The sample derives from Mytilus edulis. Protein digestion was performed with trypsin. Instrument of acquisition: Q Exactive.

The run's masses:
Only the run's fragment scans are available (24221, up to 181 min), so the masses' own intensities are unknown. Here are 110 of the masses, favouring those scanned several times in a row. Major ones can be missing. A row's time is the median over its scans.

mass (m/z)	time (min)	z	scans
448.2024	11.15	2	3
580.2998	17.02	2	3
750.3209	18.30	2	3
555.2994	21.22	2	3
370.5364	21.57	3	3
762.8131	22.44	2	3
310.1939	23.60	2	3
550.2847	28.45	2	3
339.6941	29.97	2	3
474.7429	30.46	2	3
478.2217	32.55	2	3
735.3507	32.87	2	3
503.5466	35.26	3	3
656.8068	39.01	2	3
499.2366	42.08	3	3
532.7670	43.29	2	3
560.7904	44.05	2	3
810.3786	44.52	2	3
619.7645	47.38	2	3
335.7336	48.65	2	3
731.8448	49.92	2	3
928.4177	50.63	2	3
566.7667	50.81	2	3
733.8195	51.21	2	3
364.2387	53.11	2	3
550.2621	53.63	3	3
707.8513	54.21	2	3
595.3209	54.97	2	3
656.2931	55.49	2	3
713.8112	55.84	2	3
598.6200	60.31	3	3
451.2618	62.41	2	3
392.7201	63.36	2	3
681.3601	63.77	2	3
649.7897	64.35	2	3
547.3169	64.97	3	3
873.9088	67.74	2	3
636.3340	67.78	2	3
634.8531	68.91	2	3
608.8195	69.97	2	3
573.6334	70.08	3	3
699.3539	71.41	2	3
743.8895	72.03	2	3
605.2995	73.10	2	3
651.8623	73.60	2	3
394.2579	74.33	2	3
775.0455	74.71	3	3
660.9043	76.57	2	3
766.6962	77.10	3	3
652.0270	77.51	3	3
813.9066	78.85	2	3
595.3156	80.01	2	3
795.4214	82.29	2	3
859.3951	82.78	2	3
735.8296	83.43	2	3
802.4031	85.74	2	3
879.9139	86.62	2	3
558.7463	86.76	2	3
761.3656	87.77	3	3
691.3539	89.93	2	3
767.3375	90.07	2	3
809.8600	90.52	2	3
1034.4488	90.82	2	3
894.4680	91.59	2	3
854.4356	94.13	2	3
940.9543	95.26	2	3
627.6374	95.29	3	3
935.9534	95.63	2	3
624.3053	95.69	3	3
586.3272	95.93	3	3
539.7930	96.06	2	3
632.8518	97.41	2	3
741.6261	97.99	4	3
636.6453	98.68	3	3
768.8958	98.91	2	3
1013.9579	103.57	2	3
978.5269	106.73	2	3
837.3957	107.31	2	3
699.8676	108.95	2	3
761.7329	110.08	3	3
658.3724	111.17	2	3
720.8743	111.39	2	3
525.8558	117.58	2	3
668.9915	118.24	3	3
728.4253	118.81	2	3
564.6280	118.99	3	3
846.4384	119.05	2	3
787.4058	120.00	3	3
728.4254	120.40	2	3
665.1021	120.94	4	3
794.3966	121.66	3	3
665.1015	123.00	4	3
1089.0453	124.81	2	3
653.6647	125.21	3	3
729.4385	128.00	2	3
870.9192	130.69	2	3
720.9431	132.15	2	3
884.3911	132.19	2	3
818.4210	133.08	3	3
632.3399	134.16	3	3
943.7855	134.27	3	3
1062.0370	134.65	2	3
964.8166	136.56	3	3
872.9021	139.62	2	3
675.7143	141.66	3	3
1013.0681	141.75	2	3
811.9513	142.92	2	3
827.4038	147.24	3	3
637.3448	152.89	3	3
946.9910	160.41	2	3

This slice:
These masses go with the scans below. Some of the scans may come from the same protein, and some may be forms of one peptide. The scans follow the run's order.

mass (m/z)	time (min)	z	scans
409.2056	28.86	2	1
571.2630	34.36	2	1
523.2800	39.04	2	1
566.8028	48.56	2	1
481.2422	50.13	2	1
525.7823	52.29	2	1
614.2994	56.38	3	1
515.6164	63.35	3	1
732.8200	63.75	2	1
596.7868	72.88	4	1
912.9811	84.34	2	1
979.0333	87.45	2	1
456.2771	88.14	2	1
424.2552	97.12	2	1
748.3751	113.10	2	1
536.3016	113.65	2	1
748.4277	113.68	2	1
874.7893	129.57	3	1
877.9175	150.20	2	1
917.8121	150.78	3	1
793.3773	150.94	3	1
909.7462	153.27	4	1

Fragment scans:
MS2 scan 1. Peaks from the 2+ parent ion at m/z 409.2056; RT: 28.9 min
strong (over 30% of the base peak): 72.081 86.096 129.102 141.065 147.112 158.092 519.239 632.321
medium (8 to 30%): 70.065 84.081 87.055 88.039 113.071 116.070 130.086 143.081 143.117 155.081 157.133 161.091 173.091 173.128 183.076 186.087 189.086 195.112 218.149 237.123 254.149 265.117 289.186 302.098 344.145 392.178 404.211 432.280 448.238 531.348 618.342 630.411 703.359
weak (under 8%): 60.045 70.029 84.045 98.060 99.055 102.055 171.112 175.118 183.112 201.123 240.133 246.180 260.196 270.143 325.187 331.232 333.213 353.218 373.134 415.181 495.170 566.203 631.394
Labelled peaks: 147.112 [y1], 218.149 [y2], 289.186 [y3], 404.211 [y4], 519.239 [y5], 632.321 [y6], 703.359 [y7], 186.087 [b2], 129.102 [y1-H2O], 130.086 [y1-NH3], 201.123 [y2-NH3], 87.055 [a1], 158.092 [a2], 143.081 [int(AA)], 302.098 [int(DDA)], 344.145 [int(LDD)], 373.134 [int(DDAA)], 415.181 [int(ALDD)], 84.081 [imm. K-NH3], 86.096 [imm. L/I], 88.039 [imm. D]
Candidate: NALDDAAK
Probability correct: 99%
Could also be: none

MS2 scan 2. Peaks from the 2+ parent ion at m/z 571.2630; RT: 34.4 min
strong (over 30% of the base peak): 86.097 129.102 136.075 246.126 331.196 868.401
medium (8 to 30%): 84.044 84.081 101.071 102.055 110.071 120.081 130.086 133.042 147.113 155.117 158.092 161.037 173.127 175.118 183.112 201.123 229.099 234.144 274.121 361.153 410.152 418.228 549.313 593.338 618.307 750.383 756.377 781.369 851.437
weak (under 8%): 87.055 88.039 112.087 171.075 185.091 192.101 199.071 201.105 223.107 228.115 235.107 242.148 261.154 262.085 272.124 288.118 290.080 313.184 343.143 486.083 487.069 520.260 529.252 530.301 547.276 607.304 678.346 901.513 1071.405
Labelled peaks: 147.113 [y1], 234.144 [y2], 331.196 [y3], 418.228 [y4], 547.276 [y5], 618.307 [y6], 781.369 [y7], 868.401 [y8], 274.121 [b2], 361.153 [b3], 129.102 [y1-H2O], 130.086 [y1-NH3], 313.184 [y3-H2O], 343.143 [b3-H2O], 133.042 [a1], 246.126 [a2], 173.127 [int(LS-CO)], 183.112 [int(LS-H2O)], 185.091 [int(SP)], 201.123 [int(LS)], 235.107 [int(YA)], 272.124 [int(SPS)], 288.118 [int(AES)], 84.044 [imm. E-H2O], 84.081 [imm. K-NH3], 86.097 [imm. L/I], 102.055 [imm. E], 136.075 [imm. Y]
Candidate: C(+57.02)LSYAESPSK
Probability correct: 99%
Could also be: none

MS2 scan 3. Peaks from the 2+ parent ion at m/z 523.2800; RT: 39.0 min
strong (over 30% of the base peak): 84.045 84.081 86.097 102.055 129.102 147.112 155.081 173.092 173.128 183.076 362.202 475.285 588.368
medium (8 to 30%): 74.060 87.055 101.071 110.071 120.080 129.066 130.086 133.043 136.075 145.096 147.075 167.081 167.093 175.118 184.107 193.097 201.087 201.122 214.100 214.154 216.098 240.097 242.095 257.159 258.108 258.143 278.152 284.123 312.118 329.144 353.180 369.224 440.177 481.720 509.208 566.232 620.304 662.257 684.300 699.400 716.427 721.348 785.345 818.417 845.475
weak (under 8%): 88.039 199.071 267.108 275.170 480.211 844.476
Labelled peaks: 147.112 [y1], 275.170 [y2], 362.202 [y3], 475.285 [y4], 588.368 [y5], 716.427 [y6], 845.475 [y7], 201.087 [b2], 129.102 [y1-H2O], 130.086 [y1-NH3], 257.159 [y2-H2O], 258.143 [y2-NH3], 699.400 [y6-NH3], 183.076 [b2-H2O], 312.118 [b3-H2O], 440.177 [b4-H2O], 102.055 [a1], 173.092 [a2], 173.128 [int(IS-CO)], 201.122 [int(IS)], 216.098 [int(SQ)], 240.097 [int(EQ-H2O)], 258.108 [int(EQ)], 329.144 [int(AEQ)], 84.045 [imm. E-H2O], 84.081 [imm. K-NH3], 86.097 [imm. L/I], 101.071 [imm. Q]
Candidate: EAEQLISQK
Probability correct: 99%
Could also be: none

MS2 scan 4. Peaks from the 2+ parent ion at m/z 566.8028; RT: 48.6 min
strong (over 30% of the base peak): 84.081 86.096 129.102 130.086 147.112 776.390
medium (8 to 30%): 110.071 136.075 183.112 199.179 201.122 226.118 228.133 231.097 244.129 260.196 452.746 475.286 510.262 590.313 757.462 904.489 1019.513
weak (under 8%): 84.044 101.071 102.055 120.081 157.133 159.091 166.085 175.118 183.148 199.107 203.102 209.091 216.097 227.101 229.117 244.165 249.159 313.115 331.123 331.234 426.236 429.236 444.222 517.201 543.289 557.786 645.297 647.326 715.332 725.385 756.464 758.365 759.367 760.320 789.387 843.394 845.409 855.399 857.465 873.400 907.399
Labelled peaks: 147.112 [y1], 260.196 [y2], 331.234 [y3], 475.286 [y5], 590.313 [y6], 776.390 [y7], 904.489 [y8], 452.746 [y8(2+)], 1019.513 [y9], 510.262 [y9(2+)], 229.117 [b2], 543.289 [b4], 715.332 [b6], 873.400 [b8], 129.102 [y1-H2O], 130.086 [y1-NH3], 759.367 [y7-NH3], 855.399 [b8-H2O], 201.122 [a2], 845.409 [a8], 216.097 [int(GSA)], 244.129 [int(DK)], 331.123 [int(DGSA)], 84.081 [imm. K-NH3], 86.096 [imm. L/I], 159.091 [imm. W]
Candidate: IDKWDGSAIK
Probability correct: 99%
Could also be: none

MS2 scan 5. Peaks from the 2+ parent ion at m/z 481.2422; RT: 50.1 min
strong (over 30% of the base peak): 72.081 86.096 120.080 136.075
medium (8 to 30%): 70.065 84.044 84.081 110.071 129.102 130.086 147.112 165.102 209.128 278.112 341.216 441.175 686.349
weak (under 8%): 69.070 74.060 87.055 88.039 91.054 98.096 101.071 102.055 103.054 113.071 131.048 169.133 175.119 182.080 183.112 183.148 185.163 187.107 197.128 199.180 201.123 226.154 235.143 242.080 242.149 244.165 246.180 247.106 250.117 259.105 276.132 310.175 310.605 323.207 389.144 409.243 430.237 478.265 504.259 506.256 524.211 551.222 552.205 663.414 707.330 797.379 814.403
Labelled peaks: 147.112 [y1], 246.180 [y2], 409.243 [y3], 686.349 [y5], 814.403 [y6], 276.132 [b2], 129.102 [y1-H2O], 130.086 [y1-NH3], 506.256 [y4-NH3], 797.379 [y6-NH3], 259.105 [b2-NH3], 250.117 [int(YN-CO)], 278.112 [int(YN)], 441.175 [int(YNY)], 72.081 [imm. V], 84.044 [imm. Q-NH3], 84.081 [imm. K-NH3], 87.055 [imm. N], 101.071 [imm. Q], 120.080 [imm. F], 136.075 [imm. Y]
Candidate: FQYNYVK
Probability correct: 98%
Could also be: none

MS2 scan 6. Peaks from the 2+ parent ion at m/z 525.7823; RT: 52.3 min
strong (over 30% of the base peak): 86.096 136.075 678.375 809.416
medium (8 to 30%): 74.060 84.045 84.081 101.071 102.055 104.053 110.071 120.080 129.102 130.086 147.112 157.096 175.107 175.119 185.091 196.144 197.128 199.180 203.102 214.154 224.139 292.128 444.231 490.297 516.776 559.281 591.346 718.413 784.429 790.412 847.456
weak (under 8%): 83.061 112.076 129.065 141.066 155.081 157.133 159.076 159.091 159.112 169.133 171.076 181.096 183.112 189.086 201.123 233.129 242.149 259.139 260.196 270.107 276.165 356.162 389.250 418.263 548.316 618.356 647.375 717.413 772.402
Labelled peaks: 175.119 [y1], 276.165 [y2], 389.250 [y3], 490.297 [y4], 591.346 [y5], 678.375 [y6], 809.416 [y7], 242.149 [b2], 259.139 [y2-NH3], 224.139 [b2-H2O], 356.162 [b3-NH3], 101.071 [a1], 214.154 [a2], 516.776 [precursor-H2O(2+)], 74.060 [imm. T], 84.045 [imm. Q-NH3], 86.096 [imm. L/I], 104.053 [imm. M]
Candidate: QLMSTTLTR
Probability correct: 99%
Could also be: none

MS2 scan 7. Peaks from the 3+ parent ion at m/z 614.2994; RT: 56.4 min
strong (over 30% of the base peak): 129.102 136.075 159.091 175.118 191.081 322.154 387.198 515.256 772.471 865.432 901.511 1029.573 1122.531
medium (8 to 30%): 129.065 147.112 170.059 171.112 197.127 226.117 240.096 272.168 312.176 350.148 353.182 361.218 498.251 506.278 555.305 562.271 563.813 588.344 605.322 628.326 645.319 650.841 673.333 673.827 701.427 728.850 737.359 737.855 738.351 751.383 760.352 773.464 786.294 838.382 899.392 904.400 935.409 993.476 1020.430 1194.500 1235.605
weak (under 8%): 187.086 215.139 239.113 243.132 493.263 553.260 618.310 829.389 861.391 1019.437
Labelled peaks: 175.118 [y1], 387.198 [y3], 515.256 [y4], 751.383 [y6], 865.432 [y7], 993.476 [y8], 1122.531 [y9], 1235.605 [y10], 618.310 [y10(2+)], 350.148 [b2], 553.260 [y9-NH3(2+)], 673.333 [y11-H2O(2+)], 673.827 [y11-NH3(2+)], 737.359 [y12-H2O(2+)], 737.855 [y12-NH3(2+)], 322.154 [a2], 215.139 [int(IE-CO)], 226.117 [int(QP)], 243.132 [int(IE)], 136.075 [imm. Y], 159.091 [imm. W], 738.351 [y12-NH3(2+)+i]
Candidate: YWQQIEQNHVQPDR
Probability correct: 90%
Could also be: none

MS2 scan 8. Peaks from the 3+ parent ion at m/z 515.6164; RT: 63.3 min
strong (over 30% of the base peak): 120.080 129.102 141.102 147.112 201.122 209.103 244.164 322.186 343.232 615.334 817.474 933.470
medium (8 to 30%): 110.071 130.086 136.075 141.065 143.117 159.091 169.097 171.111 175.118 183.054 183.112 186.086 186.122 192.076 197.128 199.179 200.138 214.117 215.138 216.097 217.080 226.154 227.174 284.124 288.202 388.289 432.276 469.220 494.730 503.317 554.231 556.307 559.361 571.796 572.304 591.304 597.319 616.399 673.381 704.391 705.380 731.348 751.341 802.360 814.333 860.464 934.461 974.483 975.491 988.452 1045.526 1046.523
Labelled peaks: 147.112 [y1], 388.289 [y3], 503.317 [y4], 705.380 [y6], 933.470 [y8], 227.174 [b2], 129.102 [y1-H2O], 130.086 [y1-NH3], 199.179 [a2]
Candidate: ILVANTPMDSDKIK
Probability correct: 90%
Could also be: none
Probably mixed in: AHLM(+15.99)SEEVPADWDSKPVK, charge 4, m/z 514.50; its peaks: 209.103 [b2], 322.186 [b3], 343.232 [y3], 469.220 [b4], 673.381 [y6], 814.333 [b7], 1045.526 [y9]

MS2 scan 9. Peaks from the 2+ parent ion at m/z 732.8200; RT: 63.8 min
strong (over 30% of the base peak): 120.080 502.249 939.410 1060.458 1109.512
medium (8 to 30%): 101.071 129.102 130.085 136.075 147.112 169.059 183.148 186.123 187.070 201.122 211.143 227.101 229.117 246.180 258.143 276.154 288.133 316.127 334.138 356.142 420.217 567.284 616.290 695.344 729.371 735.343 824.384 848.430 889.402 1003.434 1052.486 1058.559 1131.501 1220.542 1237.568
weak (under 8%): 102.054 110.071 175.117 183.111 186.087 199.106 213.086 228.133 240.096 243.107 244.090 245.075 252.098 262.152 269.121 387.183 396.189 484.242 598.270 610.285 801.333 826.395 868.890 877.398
Labelled peaks: 147.112 [y1], 276.154 [y2], 502.249 [y4], 616.290 [y5], 729.371 [y6], 889.402 [y7], 1003.434 [y8], 1131.501 [y10], 187.070 [b2], 334.138 [b3], 1060.458 [b10], 129.102 [y1-H2O], 130.085 [y1-NH3], 258.143 [y2-H2O], 387.183 [y3-H2O], 484.242 [y4-H2O], 169.059 [b2-H2O], 316.127 [b3-H2O], 102.054 [a1], 199.106 [int(PE-CO)], 227.101 [int(PE)], 228.133 [int(LN)], 243.107 [int(AGN)], 356.142 [int(PEE)], 120.080 [imm. F]
Candidate: EGFAGNC(+57.02)LNPEEK
Probability correct: 90%
Could also be: none

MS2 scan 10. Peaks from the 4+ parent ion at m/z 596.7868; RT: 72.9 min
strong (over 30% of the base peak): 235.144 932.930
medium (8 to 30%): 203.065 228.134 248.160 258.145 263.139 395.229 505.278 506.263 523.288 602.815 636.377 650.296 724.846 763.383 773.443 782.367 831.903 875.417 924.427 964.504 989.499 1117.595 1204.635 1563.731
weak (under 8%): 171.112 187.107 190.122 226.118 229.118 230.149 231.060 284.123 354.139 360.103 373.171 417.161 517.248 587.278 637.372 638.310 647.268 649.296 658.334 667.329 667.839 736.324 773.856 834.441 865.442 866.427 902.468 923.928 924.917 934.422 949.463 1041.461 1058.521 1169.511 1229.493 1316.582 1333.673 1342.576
Labelled peaks: 248.160 [y2], 395.229 [y3], 523.288 [y4], 636.377 [y5], 773.443 [y6], 902.468 [y7], 989.499 [y8], 1117.595 [y9], 1204.635 [y10], 602.815 [y10(2+)], 1333.673 [y11], 667.329 [y11(2+)], 724.846 [y12(2+)], 1563.731 [y13], 782.367 [y13(2+)], 831.903 [y14(2+)], 875.417 [y15(2+)], 932.930 [y16(2+)], 263.139 [b2], 230.149 [y2-H2O], 505.278 [y4-H2O], 506.263 [y4-NH3], 658.334 [y11-H2O(2+)], 773.856 [y13-NH3(2+)], 866.427 [y15-H2O(2+)], 923.928 [y16-H2O(2+)], 924.427 [y16-NH3(2+)], 235.144 [a2], 171.112 [int(GI)], 187.107 [int(VS)], 203.065 [int(DS)], 229.118 [int(ID)], 231.060 [int(DD)], 258.145 [int(SGI)], 354.139 [int(SEH)], 360.103 [int(DDE)], 373.171 [int(SGID)], 417.161 [int(DSVD)]
Candidate: YVSGIDSVDDESKSEHIQFTK
Probability correct: 99%
Could also be: none

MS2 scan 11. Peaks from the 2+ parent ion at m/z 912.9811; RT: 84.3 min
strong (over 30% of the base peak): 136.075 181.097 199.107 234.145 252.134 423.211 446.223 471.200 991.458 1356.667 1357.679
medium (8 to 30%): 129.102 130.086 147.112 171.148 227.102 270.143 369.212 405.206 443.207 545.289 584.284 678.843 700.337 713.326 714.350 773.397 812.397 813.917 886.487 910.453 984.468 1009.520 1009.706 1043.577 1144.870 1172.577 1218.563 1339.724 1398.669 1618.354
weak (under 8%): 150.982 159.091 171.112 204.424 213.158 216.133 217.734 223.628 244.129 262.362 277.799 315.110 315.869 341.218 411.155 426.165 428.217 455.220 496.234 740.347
Labelled peaks: 147.112 [y1], 234.145 [y2], 446.223 [y4], 545.289 [y5], 773.397 [y7], 886.487 [y8], 1356.667 [y13], 678.843 [y13(2+)], 714.350 [y14(2+)], 129.102 [y1-H2O], 130.086 [y1-NH3], 216.133 [y2-H2O], 428.217 [y4-H2O], 171.148 [a2], 252.134 [int(PTA-H2O)], 270.143 [int(PTA)], 315.110 [int(PGC(+57.02))], 369.212 [int(VPTA)], 471.200 [int(PGC(+57.02)GV)], 584.284 [int(PGC(+57.02)GVI)], 1357.679 [y13+i]
Candidate: VVPTAPGC(+57.02)GVIEVVPDSK selected as M+1
Probability correct: 90%
Could also be: none

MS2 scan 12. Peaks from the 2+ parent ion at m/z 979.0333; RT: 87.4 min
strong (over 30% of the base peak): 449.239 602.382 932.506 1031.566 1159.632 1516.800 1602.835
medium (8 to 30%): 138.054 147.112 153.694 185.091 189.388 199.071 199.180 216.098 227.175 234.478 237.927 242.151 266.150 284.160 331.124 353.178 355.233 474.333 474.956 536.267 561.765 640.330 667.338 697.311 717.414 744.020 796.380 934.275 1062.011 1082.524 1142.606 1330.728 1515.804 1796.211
Labelled peaks: 147.112 [y1], 474.333 [y4], 602.382 [y6], 717.414 [y7], 932.506 [y9], 1031.566 [y10], 1159.632 [y11], 1515.804 [y15], 1602.835 [y16], 227.175 [b2], 355.233 [b3], 1142.606 [y11-NH3], 667.338 [b7-H2O], 199.180 [a2], 216.098 [int(QS)], 242.151 [int(LQ)], 331.124 [int(TND)], 1516.800 [y15+i]
Candidate: ILQSGEGIQVTNDGATILK
Probability correct: 99%
Could also be: none

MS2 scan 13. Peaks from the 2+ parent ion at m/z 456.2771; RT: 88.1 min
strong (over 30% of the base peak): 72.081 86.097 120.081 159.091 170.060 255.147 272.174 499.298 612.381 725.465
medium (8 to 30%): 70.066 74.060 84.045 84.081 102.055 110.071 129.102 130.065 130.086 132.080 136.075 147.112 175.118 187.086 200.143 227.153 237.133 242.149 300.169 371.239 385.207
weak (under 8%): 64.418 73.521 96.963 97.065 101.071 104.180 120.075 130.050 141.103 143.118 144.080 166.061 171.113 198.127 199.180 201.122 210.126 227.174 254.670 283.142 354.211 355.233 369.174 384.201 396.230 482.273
Labelled peaks: 175.118 [y1], 272.174 [y2], 371.239 [y3], 499.298 [y4], 612.381 [y5], 725.465 [y6], 300.169 [b2], 255.147 [y2-NH3], 354.211 [y3-NH3], 482.273 [y4-NH3], 199.180 [int(LI-CO)], 227.174 [int(LI)], 242.149 [int(IQ)], 355.233 [int(LIQ)], 70.066 [imm. P], 72.081 [imm. V], 84.045 [imm. Q-NH3], 86.097 [imm. L/I], 101.071 [imm. Q], 159.091 [imm. W]
Candidate: WLIQVPR
Probability correct: 99%
Could also be: none

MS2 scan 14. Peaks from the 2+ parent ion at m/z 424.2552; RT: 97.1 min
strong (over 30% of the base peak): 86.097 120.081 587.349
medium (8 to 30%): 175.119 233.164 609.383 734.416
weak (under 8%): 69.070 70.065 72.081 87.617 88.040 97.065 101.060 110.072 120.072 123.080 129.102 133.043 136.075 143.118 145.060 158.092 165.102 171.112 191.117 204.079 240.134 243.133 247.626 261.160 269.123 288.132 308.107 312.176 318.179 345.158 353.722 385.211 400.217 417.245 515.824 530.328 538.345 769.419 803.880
Labelled peaks: 175.119 [y1], 417.245 [y3], 530.328 [y4], 587.349 [y5], 734.416 [y6], 261.160 [b2], 318.179 [b3], 158.092 [y1-NH3], 400.217 [y3-NH3], 233.164 [a2], 143.118 [int(GL-CO)], 171.112 [int(GL)], 243.133 [int(LE)], 86.097 [imm. L/I], 120.081 [imm. F]
Candidate: IFGLLER
Probability correct: 95%
Could also be: none

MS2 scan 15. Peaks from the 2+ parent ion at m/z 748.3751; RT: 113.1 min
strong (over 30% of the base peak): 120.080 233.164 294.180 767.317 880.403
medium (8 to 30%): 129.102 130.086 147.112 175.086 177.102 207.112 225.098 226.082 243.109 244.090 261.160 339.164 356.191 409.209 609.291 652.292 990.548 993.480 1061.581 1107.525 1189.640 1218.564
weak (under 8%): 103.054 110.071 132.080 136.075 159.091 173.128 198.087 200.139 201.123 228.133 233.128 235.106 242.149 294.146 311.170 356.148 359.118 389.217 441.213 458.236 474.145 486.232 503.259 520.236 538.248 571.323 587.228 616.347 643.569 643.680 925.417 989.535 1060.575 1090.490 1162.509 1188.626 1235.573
Labelled peaks: 147.112 [y1], 294.180 [y2], 409.209 [y3], 538.248 [y4], 652.292 [y5], 767.317 [y6], 880.403 [y7], 993.480 [y8], 1107.525 [y9], 1235.573 [y10], 261.160 [b2], 389.217 [b3], 503.259 [b4], 616.347 [b5], 129.102 [y1-H2O], 130.086 [y1-NH3], 520.236 [y4-H2O], 1090.490 [y9-NH3], 1218.564 [y10-NH3], 609.291 [y10-H2O(2+)], 486.232 [b4-NH3], 233.164 [a2], 200.139 [int(NL-CO)], 226.082 [int(NE-H2O)], 228.133 [int(NL)], 242.149 [int(LQ)], 243.109 [int(QN)], 244.090 [int(NE)], 356.191 [int(LQN)], 359.118 [int(DNE)], 474.145 [int(DNED)], 120.080 [imm. F]
Candidate: FLQNLLDNEDFK
Probability correct: 99%
Could also be: none

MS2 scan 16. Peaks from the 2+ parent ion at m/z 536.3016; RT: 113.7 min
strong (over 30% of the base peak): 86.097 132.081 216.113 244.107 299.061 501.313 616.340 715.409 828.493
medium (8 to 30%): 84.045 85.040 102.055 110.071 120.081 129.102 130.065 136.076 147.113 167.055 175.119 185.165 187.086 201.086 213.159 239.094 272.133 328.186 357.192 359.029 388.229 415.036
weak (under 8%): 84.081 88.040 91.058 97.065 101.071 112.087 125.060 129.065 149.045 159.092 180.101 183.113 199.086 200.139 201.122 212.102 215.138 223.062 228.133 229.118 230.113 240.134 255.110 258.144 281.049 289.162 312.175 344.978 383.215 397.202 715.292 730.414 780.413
Labelled peaks: 175.119 [y1], 289.162 [y2], 388.229 [y3], 501.313 [y4], 616.340 [y5], 715.409 [y6], 828.493 [y7], 244.107 [b2], 357.192 [b3], 272.133 [y2-NH3], 216.113 [a2], 185.165 [int(LV-CO)], 201.122 [int(DL-CO)], 213.159 [int(LV)], 229.118 [int(DL)], 328.186 [int(LVD)], 86.097 [imm. L/I], 88.040 [imm. D], 112.087 [imm. R-NH3], 159.092 [imm. W]
Candidate: GWLVDLVNR
Probability correct: 99%
Could also be: none

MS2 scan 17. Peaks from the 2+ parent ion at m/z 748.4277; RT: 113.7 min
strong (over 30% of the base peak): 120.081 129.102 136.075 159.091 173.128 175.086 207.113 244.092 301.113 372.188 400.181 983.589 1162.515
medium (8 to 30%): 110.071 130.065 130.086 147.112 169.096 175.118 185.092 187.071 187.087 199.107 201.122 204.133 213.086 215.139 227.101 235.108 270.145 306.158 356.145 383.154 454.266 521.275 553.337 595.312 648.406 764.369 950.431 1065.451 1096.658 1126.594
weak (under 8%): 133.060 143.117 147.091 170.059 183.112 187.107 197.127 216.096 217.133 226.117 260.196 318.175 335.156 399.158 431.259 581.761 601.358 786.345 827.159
Labelled peaks: nothing assigned
Candidate: none found

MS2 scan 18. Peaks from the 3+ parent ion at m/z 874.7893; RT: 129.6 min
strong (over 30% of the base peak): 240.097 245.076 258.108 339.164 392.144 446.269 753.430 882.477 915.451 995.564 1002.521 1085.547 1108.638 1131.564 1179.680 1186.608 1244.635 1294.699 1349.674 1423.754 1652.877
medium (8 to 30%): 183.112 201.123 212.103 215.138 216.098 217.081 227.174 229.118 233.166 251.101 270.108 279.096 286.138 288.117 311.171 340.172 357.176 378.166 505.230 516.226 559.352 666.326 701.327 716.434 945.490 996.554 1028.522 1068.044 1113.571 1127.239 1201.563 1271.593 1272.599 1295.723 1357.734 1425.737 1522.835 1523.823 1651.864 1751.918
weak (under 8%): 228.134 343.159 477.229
Labelled peaks: 446.269 [y4], 559.352 [y5], 753.430 [y7], 882.477 [y8], 995.564 [y9], 1108.638 [y10], 1179.680 [y11], 1294.699 [y12], 1423.754 [y13], 1522.835 [y14], 1651.864 [y15], 258.108 [b2], 357.176 [b3], 1068.044 [y20-NH3(2+)], 240.097 [b2-H2O], 339.164 [b3-H2O], 270.108 [int(TGE-H2O)], 286.138 [int(GEV)], 288.117 [int(TGE)], 1652.877 [y15+i]
Candidate: EQVLNTGEVEVEDALLEGHLGITR selected as M+1
Probability correct: 95%
Could also be: none

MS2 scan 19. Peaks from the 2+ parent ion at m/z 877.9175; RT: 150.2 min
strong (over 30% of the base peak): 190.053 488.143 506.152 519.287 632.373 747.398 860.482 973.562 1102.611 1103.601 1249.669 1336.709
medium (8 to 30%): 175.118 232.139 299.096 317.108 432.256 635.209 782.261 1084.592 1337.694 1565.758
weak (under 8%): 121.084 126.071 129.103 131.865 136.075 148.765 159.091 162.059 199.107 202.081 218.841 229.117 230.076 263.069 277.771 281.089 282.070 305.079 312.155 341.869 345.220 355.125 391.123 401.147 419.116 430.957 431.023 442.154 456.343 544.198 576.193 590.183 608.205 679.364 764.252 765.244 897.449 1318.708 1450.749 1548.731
Labelled peaks: 175.118 [y1], 232.139 [y2], 345.220 [y3], 432.256 [y4], 519.287 [y5], 632.373 [y6], 747.398 [y7], 860.482 [y8], 973.562 [y9], 1102.611 [y10], 1249.669 [y11], 1336.709 [y12], 1450.749 [y13], 1565.758 [y14], 190.053 [b1], 305.079 [b2], 419.116 [b3], 506.152 [b4], 782.261 [b6], 1084.592 [y10-H2O], 1318.708 [y12-H2O], 1548.731 [y14-NH3], 355.125 [b3-CH4SO], 442.154 [b4-CH4SO], 488.143 [b4-H2O], 635.209 [b5-H2O], 764.252 [b6-H2O], 765.244 [b6-NH3], 162.059 [a1], 391.123 [a3], 202.081 [int(NS)], 229.117 [int(LD)], 230.076 [int(DN)], 299.096 [int(DNS-H2O)], 317.108 [int(DNS)]
Candidate: (+42.01)-M(+15.99)DNSFEILDLSSLGR
Probability correct: 99%
Could also be: none

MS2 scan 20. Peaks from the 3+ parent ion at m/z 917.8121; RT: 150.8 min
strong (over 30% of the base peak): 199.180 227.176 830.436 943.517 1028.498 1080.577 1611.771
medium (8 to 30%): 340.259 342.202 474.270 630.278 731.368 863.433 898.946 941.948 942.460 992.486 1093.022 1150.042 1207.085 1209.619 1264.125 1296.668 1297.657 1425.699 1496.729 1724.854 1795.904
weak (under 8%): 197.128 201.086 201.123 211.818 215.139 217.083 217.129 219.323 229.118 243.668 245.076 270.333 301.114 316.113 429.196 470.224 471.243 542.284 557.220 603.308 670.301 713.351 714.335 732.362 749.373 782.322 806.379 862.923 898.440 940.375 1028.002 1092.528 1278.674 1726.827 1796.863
Labelled peaks: 474.270 [y4], 603.308 [y5], 731.368 [y6], 830.436 [y7], 943.517 [y8], 1080.577 [y9], 1209.619 [y10], 1296.668 [y11], 1425.699 [y12], 713.351 [y12(2+)], 1496.729 [y13], 1611.771 [y14], 806.379 [y14(2+)], 1724.854 [y15], 862.923 [y15(2+)], 1795.904 [y16], 898.440 [y16(2+)], 941.948 [y17(2+)], 992.486 [y18(2+)], 1028.002 [y19(2+)], 1092.528 [y20(2+)], 1150.042 [y21(2+)], 227.176 [b2], 340.259 [b3], 714.335 [y6-NH3], 199.180 [a2], 201.086 [int(EA)], 201.123 [int(LD-CO)], 217.083 [int(ES)], 229.118 [int(LD)], 245.076 [int(DE)], 316.113 [int(DEA)], 342.202 [int(LLD)], 429.196 [int(LDEA)], 471.243 [int(LLDE)], 1093.022 [y20(2+)+i]
Candidate: LLLLDEATSALDAESEHLVQEAIDR
Probability correct: 90%
Could also be: none

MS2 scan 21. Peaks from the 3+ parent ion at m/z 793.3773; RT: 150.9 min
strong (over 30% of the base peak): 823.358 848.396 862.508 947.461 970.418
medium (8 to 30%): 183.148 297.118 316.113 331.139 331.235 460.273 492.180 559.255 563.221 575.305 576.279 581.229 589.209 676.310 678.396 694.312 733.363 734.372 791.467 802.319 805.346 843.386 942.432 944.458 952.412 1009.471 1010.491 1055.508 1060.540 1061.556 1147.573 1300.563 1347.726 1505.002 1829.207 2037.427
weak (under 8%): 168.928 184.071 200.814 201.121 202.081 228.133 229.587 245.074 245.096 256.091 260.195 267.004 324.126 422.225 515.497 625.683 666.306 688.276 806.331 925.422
Labelled peaks: 260.195 [y2], 331.235 [y3], 460.273 [y4], 575.305 [y5], 733.363 [y7], 848.396 [y8], 947.461 [y9], 1060.540 [y10], 1147.573 [y11], 581.229 [b5], 694.312 [b6], 823.358 [b7], 970.418 [b8], 559.255 [b9(2+)], 492.180 [b4-H2O], 563.221 [b5-H2O], 676.310 [b6-H2O], 805.346 [b7-H2O], 806.331 [b7-NH3], 952.412 [b8-H2O], 1300.563 [b11-H2O], 942.432 [a8], 184.071 [int(NS-H2O)], 201.121 [int(SL)], 202.081 [int(NS)], 245.074 [int(DE)], 316.113 [int(ADE)], 324.126 [int(HDA)]
Candidate: EQHDALEFFNSLVDSADEALK
Probability correct: 99%
Could also be: none

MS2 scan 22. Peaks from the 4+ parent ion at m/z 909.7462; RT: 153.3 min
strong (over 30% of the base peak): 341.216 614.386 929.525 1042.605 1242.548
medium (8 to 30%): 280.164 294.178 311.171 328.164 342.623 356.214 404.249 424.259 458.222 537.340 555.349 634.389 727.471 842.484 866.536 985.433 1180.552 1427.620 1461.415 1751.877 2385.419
Labelled peaks: nothing assigned
Candidate: no peptide assigned

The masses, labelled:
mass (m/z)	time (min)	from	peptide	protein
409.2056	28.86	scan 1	NALDDAAK	Signal peptidase complex subunit 2 (A0A8S3RX54)
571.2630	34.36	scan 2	C(+57.02)LSYAESPSK	ubiquitinyl hydrolase 1 (A0A8S3R4V8)
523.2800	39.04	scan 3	EAEQLISQK	T-complex protein 1 subunit beta (A0A8S3QKL6)
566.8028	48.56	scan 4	IDKWDGSAIK	Signal peptidase complex subunit 2 (A0A8S3RX54)
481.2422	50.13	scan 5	FQYNYVK	ubiquitinyl hydrolase 1 (A0A8S3R4V8)
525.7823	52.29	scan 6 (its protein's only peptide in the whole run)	QLMSTTLTR	Uncharacterized protein (A0A8S3S9U1) (rests on one peptide)
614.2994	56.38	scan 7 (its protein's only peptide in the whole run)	YWQQIEQNHVQPDR	Uncharacterized protein (A0A8S3RTI5) (rests on one peptide)
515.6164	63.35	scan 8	ILVANTPMDSDKIK	T-complex protein 1 subunit beta (A0A8S3QKL6)
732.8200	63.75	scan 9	EGFAGNC(+57.02)LNPEEK	AMP deaminase 2 (A0A8S3SWV5)
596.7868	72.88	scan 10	YVSGIDSVDDESKSEHIQFTK	AMP deaminase 2 (A0A8S3SWV5)
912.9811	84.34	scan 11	VVPTAPGC(+57.02)GVIEVVPDSK selected as M+1	1-phosphatidylinositol 4-kinase (A0A8S3UPF6)
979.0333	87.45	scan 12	ILQSGEGIQVTNDGATILK	T-complex protein 1 subunit beta (A0A8S3QKL6)
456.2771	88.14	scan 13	WLIQVPR	AMP deaminase 2 (A0A8S3SWV5)
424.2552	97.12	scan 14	IFGLLER	Uncharacterized protein (A0A8S3RGM5)
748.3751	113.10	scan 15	FLQNLLDNEDFK	AMP deaminase 2 (A0A8S3SWV5)
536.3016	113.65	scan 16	GWLVDLVNR	ubiquitinyl hydrolase 1 (A0A8S3R4V8)
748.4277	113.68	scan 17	unlabelled	-
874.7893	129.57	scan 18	EQVLNTGEVEVEDALLEGHLGITR selected as M+1	ubiquitinyl hydrolase 1 (A0A8S3R4V8)
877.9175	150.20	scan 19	(+42.01)-M(+15.99)DNSFEILDLSSLGR	FUNDC1 (A0A8S3VQY7)
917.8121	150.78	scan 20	LLLLDEATSALDAESEHLVQEAIDR	Uncharacterized protein (A0A8S3RGM5)
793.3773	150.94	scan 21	EQHDALEFFNSLVDSADEALK	ubiquitinyl hydrolase 1 (A0A8S3R4V8)
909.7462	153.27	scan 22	unlabelled	-

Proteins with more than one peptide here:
- Scans 1 and 4: 2 peptides of Signal peptidase complex subunit 2 (MEDL_27263, A0A8S3RX54). These scans cover residues 13-30 of its 191 residues.
- Scans 2, 5, 16, 18 and 21: 5 peptides of ubiquitinyl hydrolase 1 (MEDL_16829, A0A8S3R4V8). These scans cover residues 223-231, 1112-1118, 1405-1428, 1668-1688 and 2218-2227 of its 2565 residues.
- Scans 3, 8 and 12: 3 peptides of T-complex protein 1 subunit beta (MEDL_12090, A0A8S3QKL6). These scans cover residues 64-82, 121-129 and 246-259 of its 642 residues.
- Scans 9, 10, 13 and 15: 4 peptides of AMP deaminase 2 (MEDL_34808, A0A8S3SWV5). These scans cover residues 240-251, 255-267, 542-548 and 592-612 of its 846 residues.
- Scans 14 and 20: 2 peptides of Uncharacterized protein (MEDL_20529, A0A8S3RGM5). These scans cover residues 491-497 and 674-698 of its 770 residues.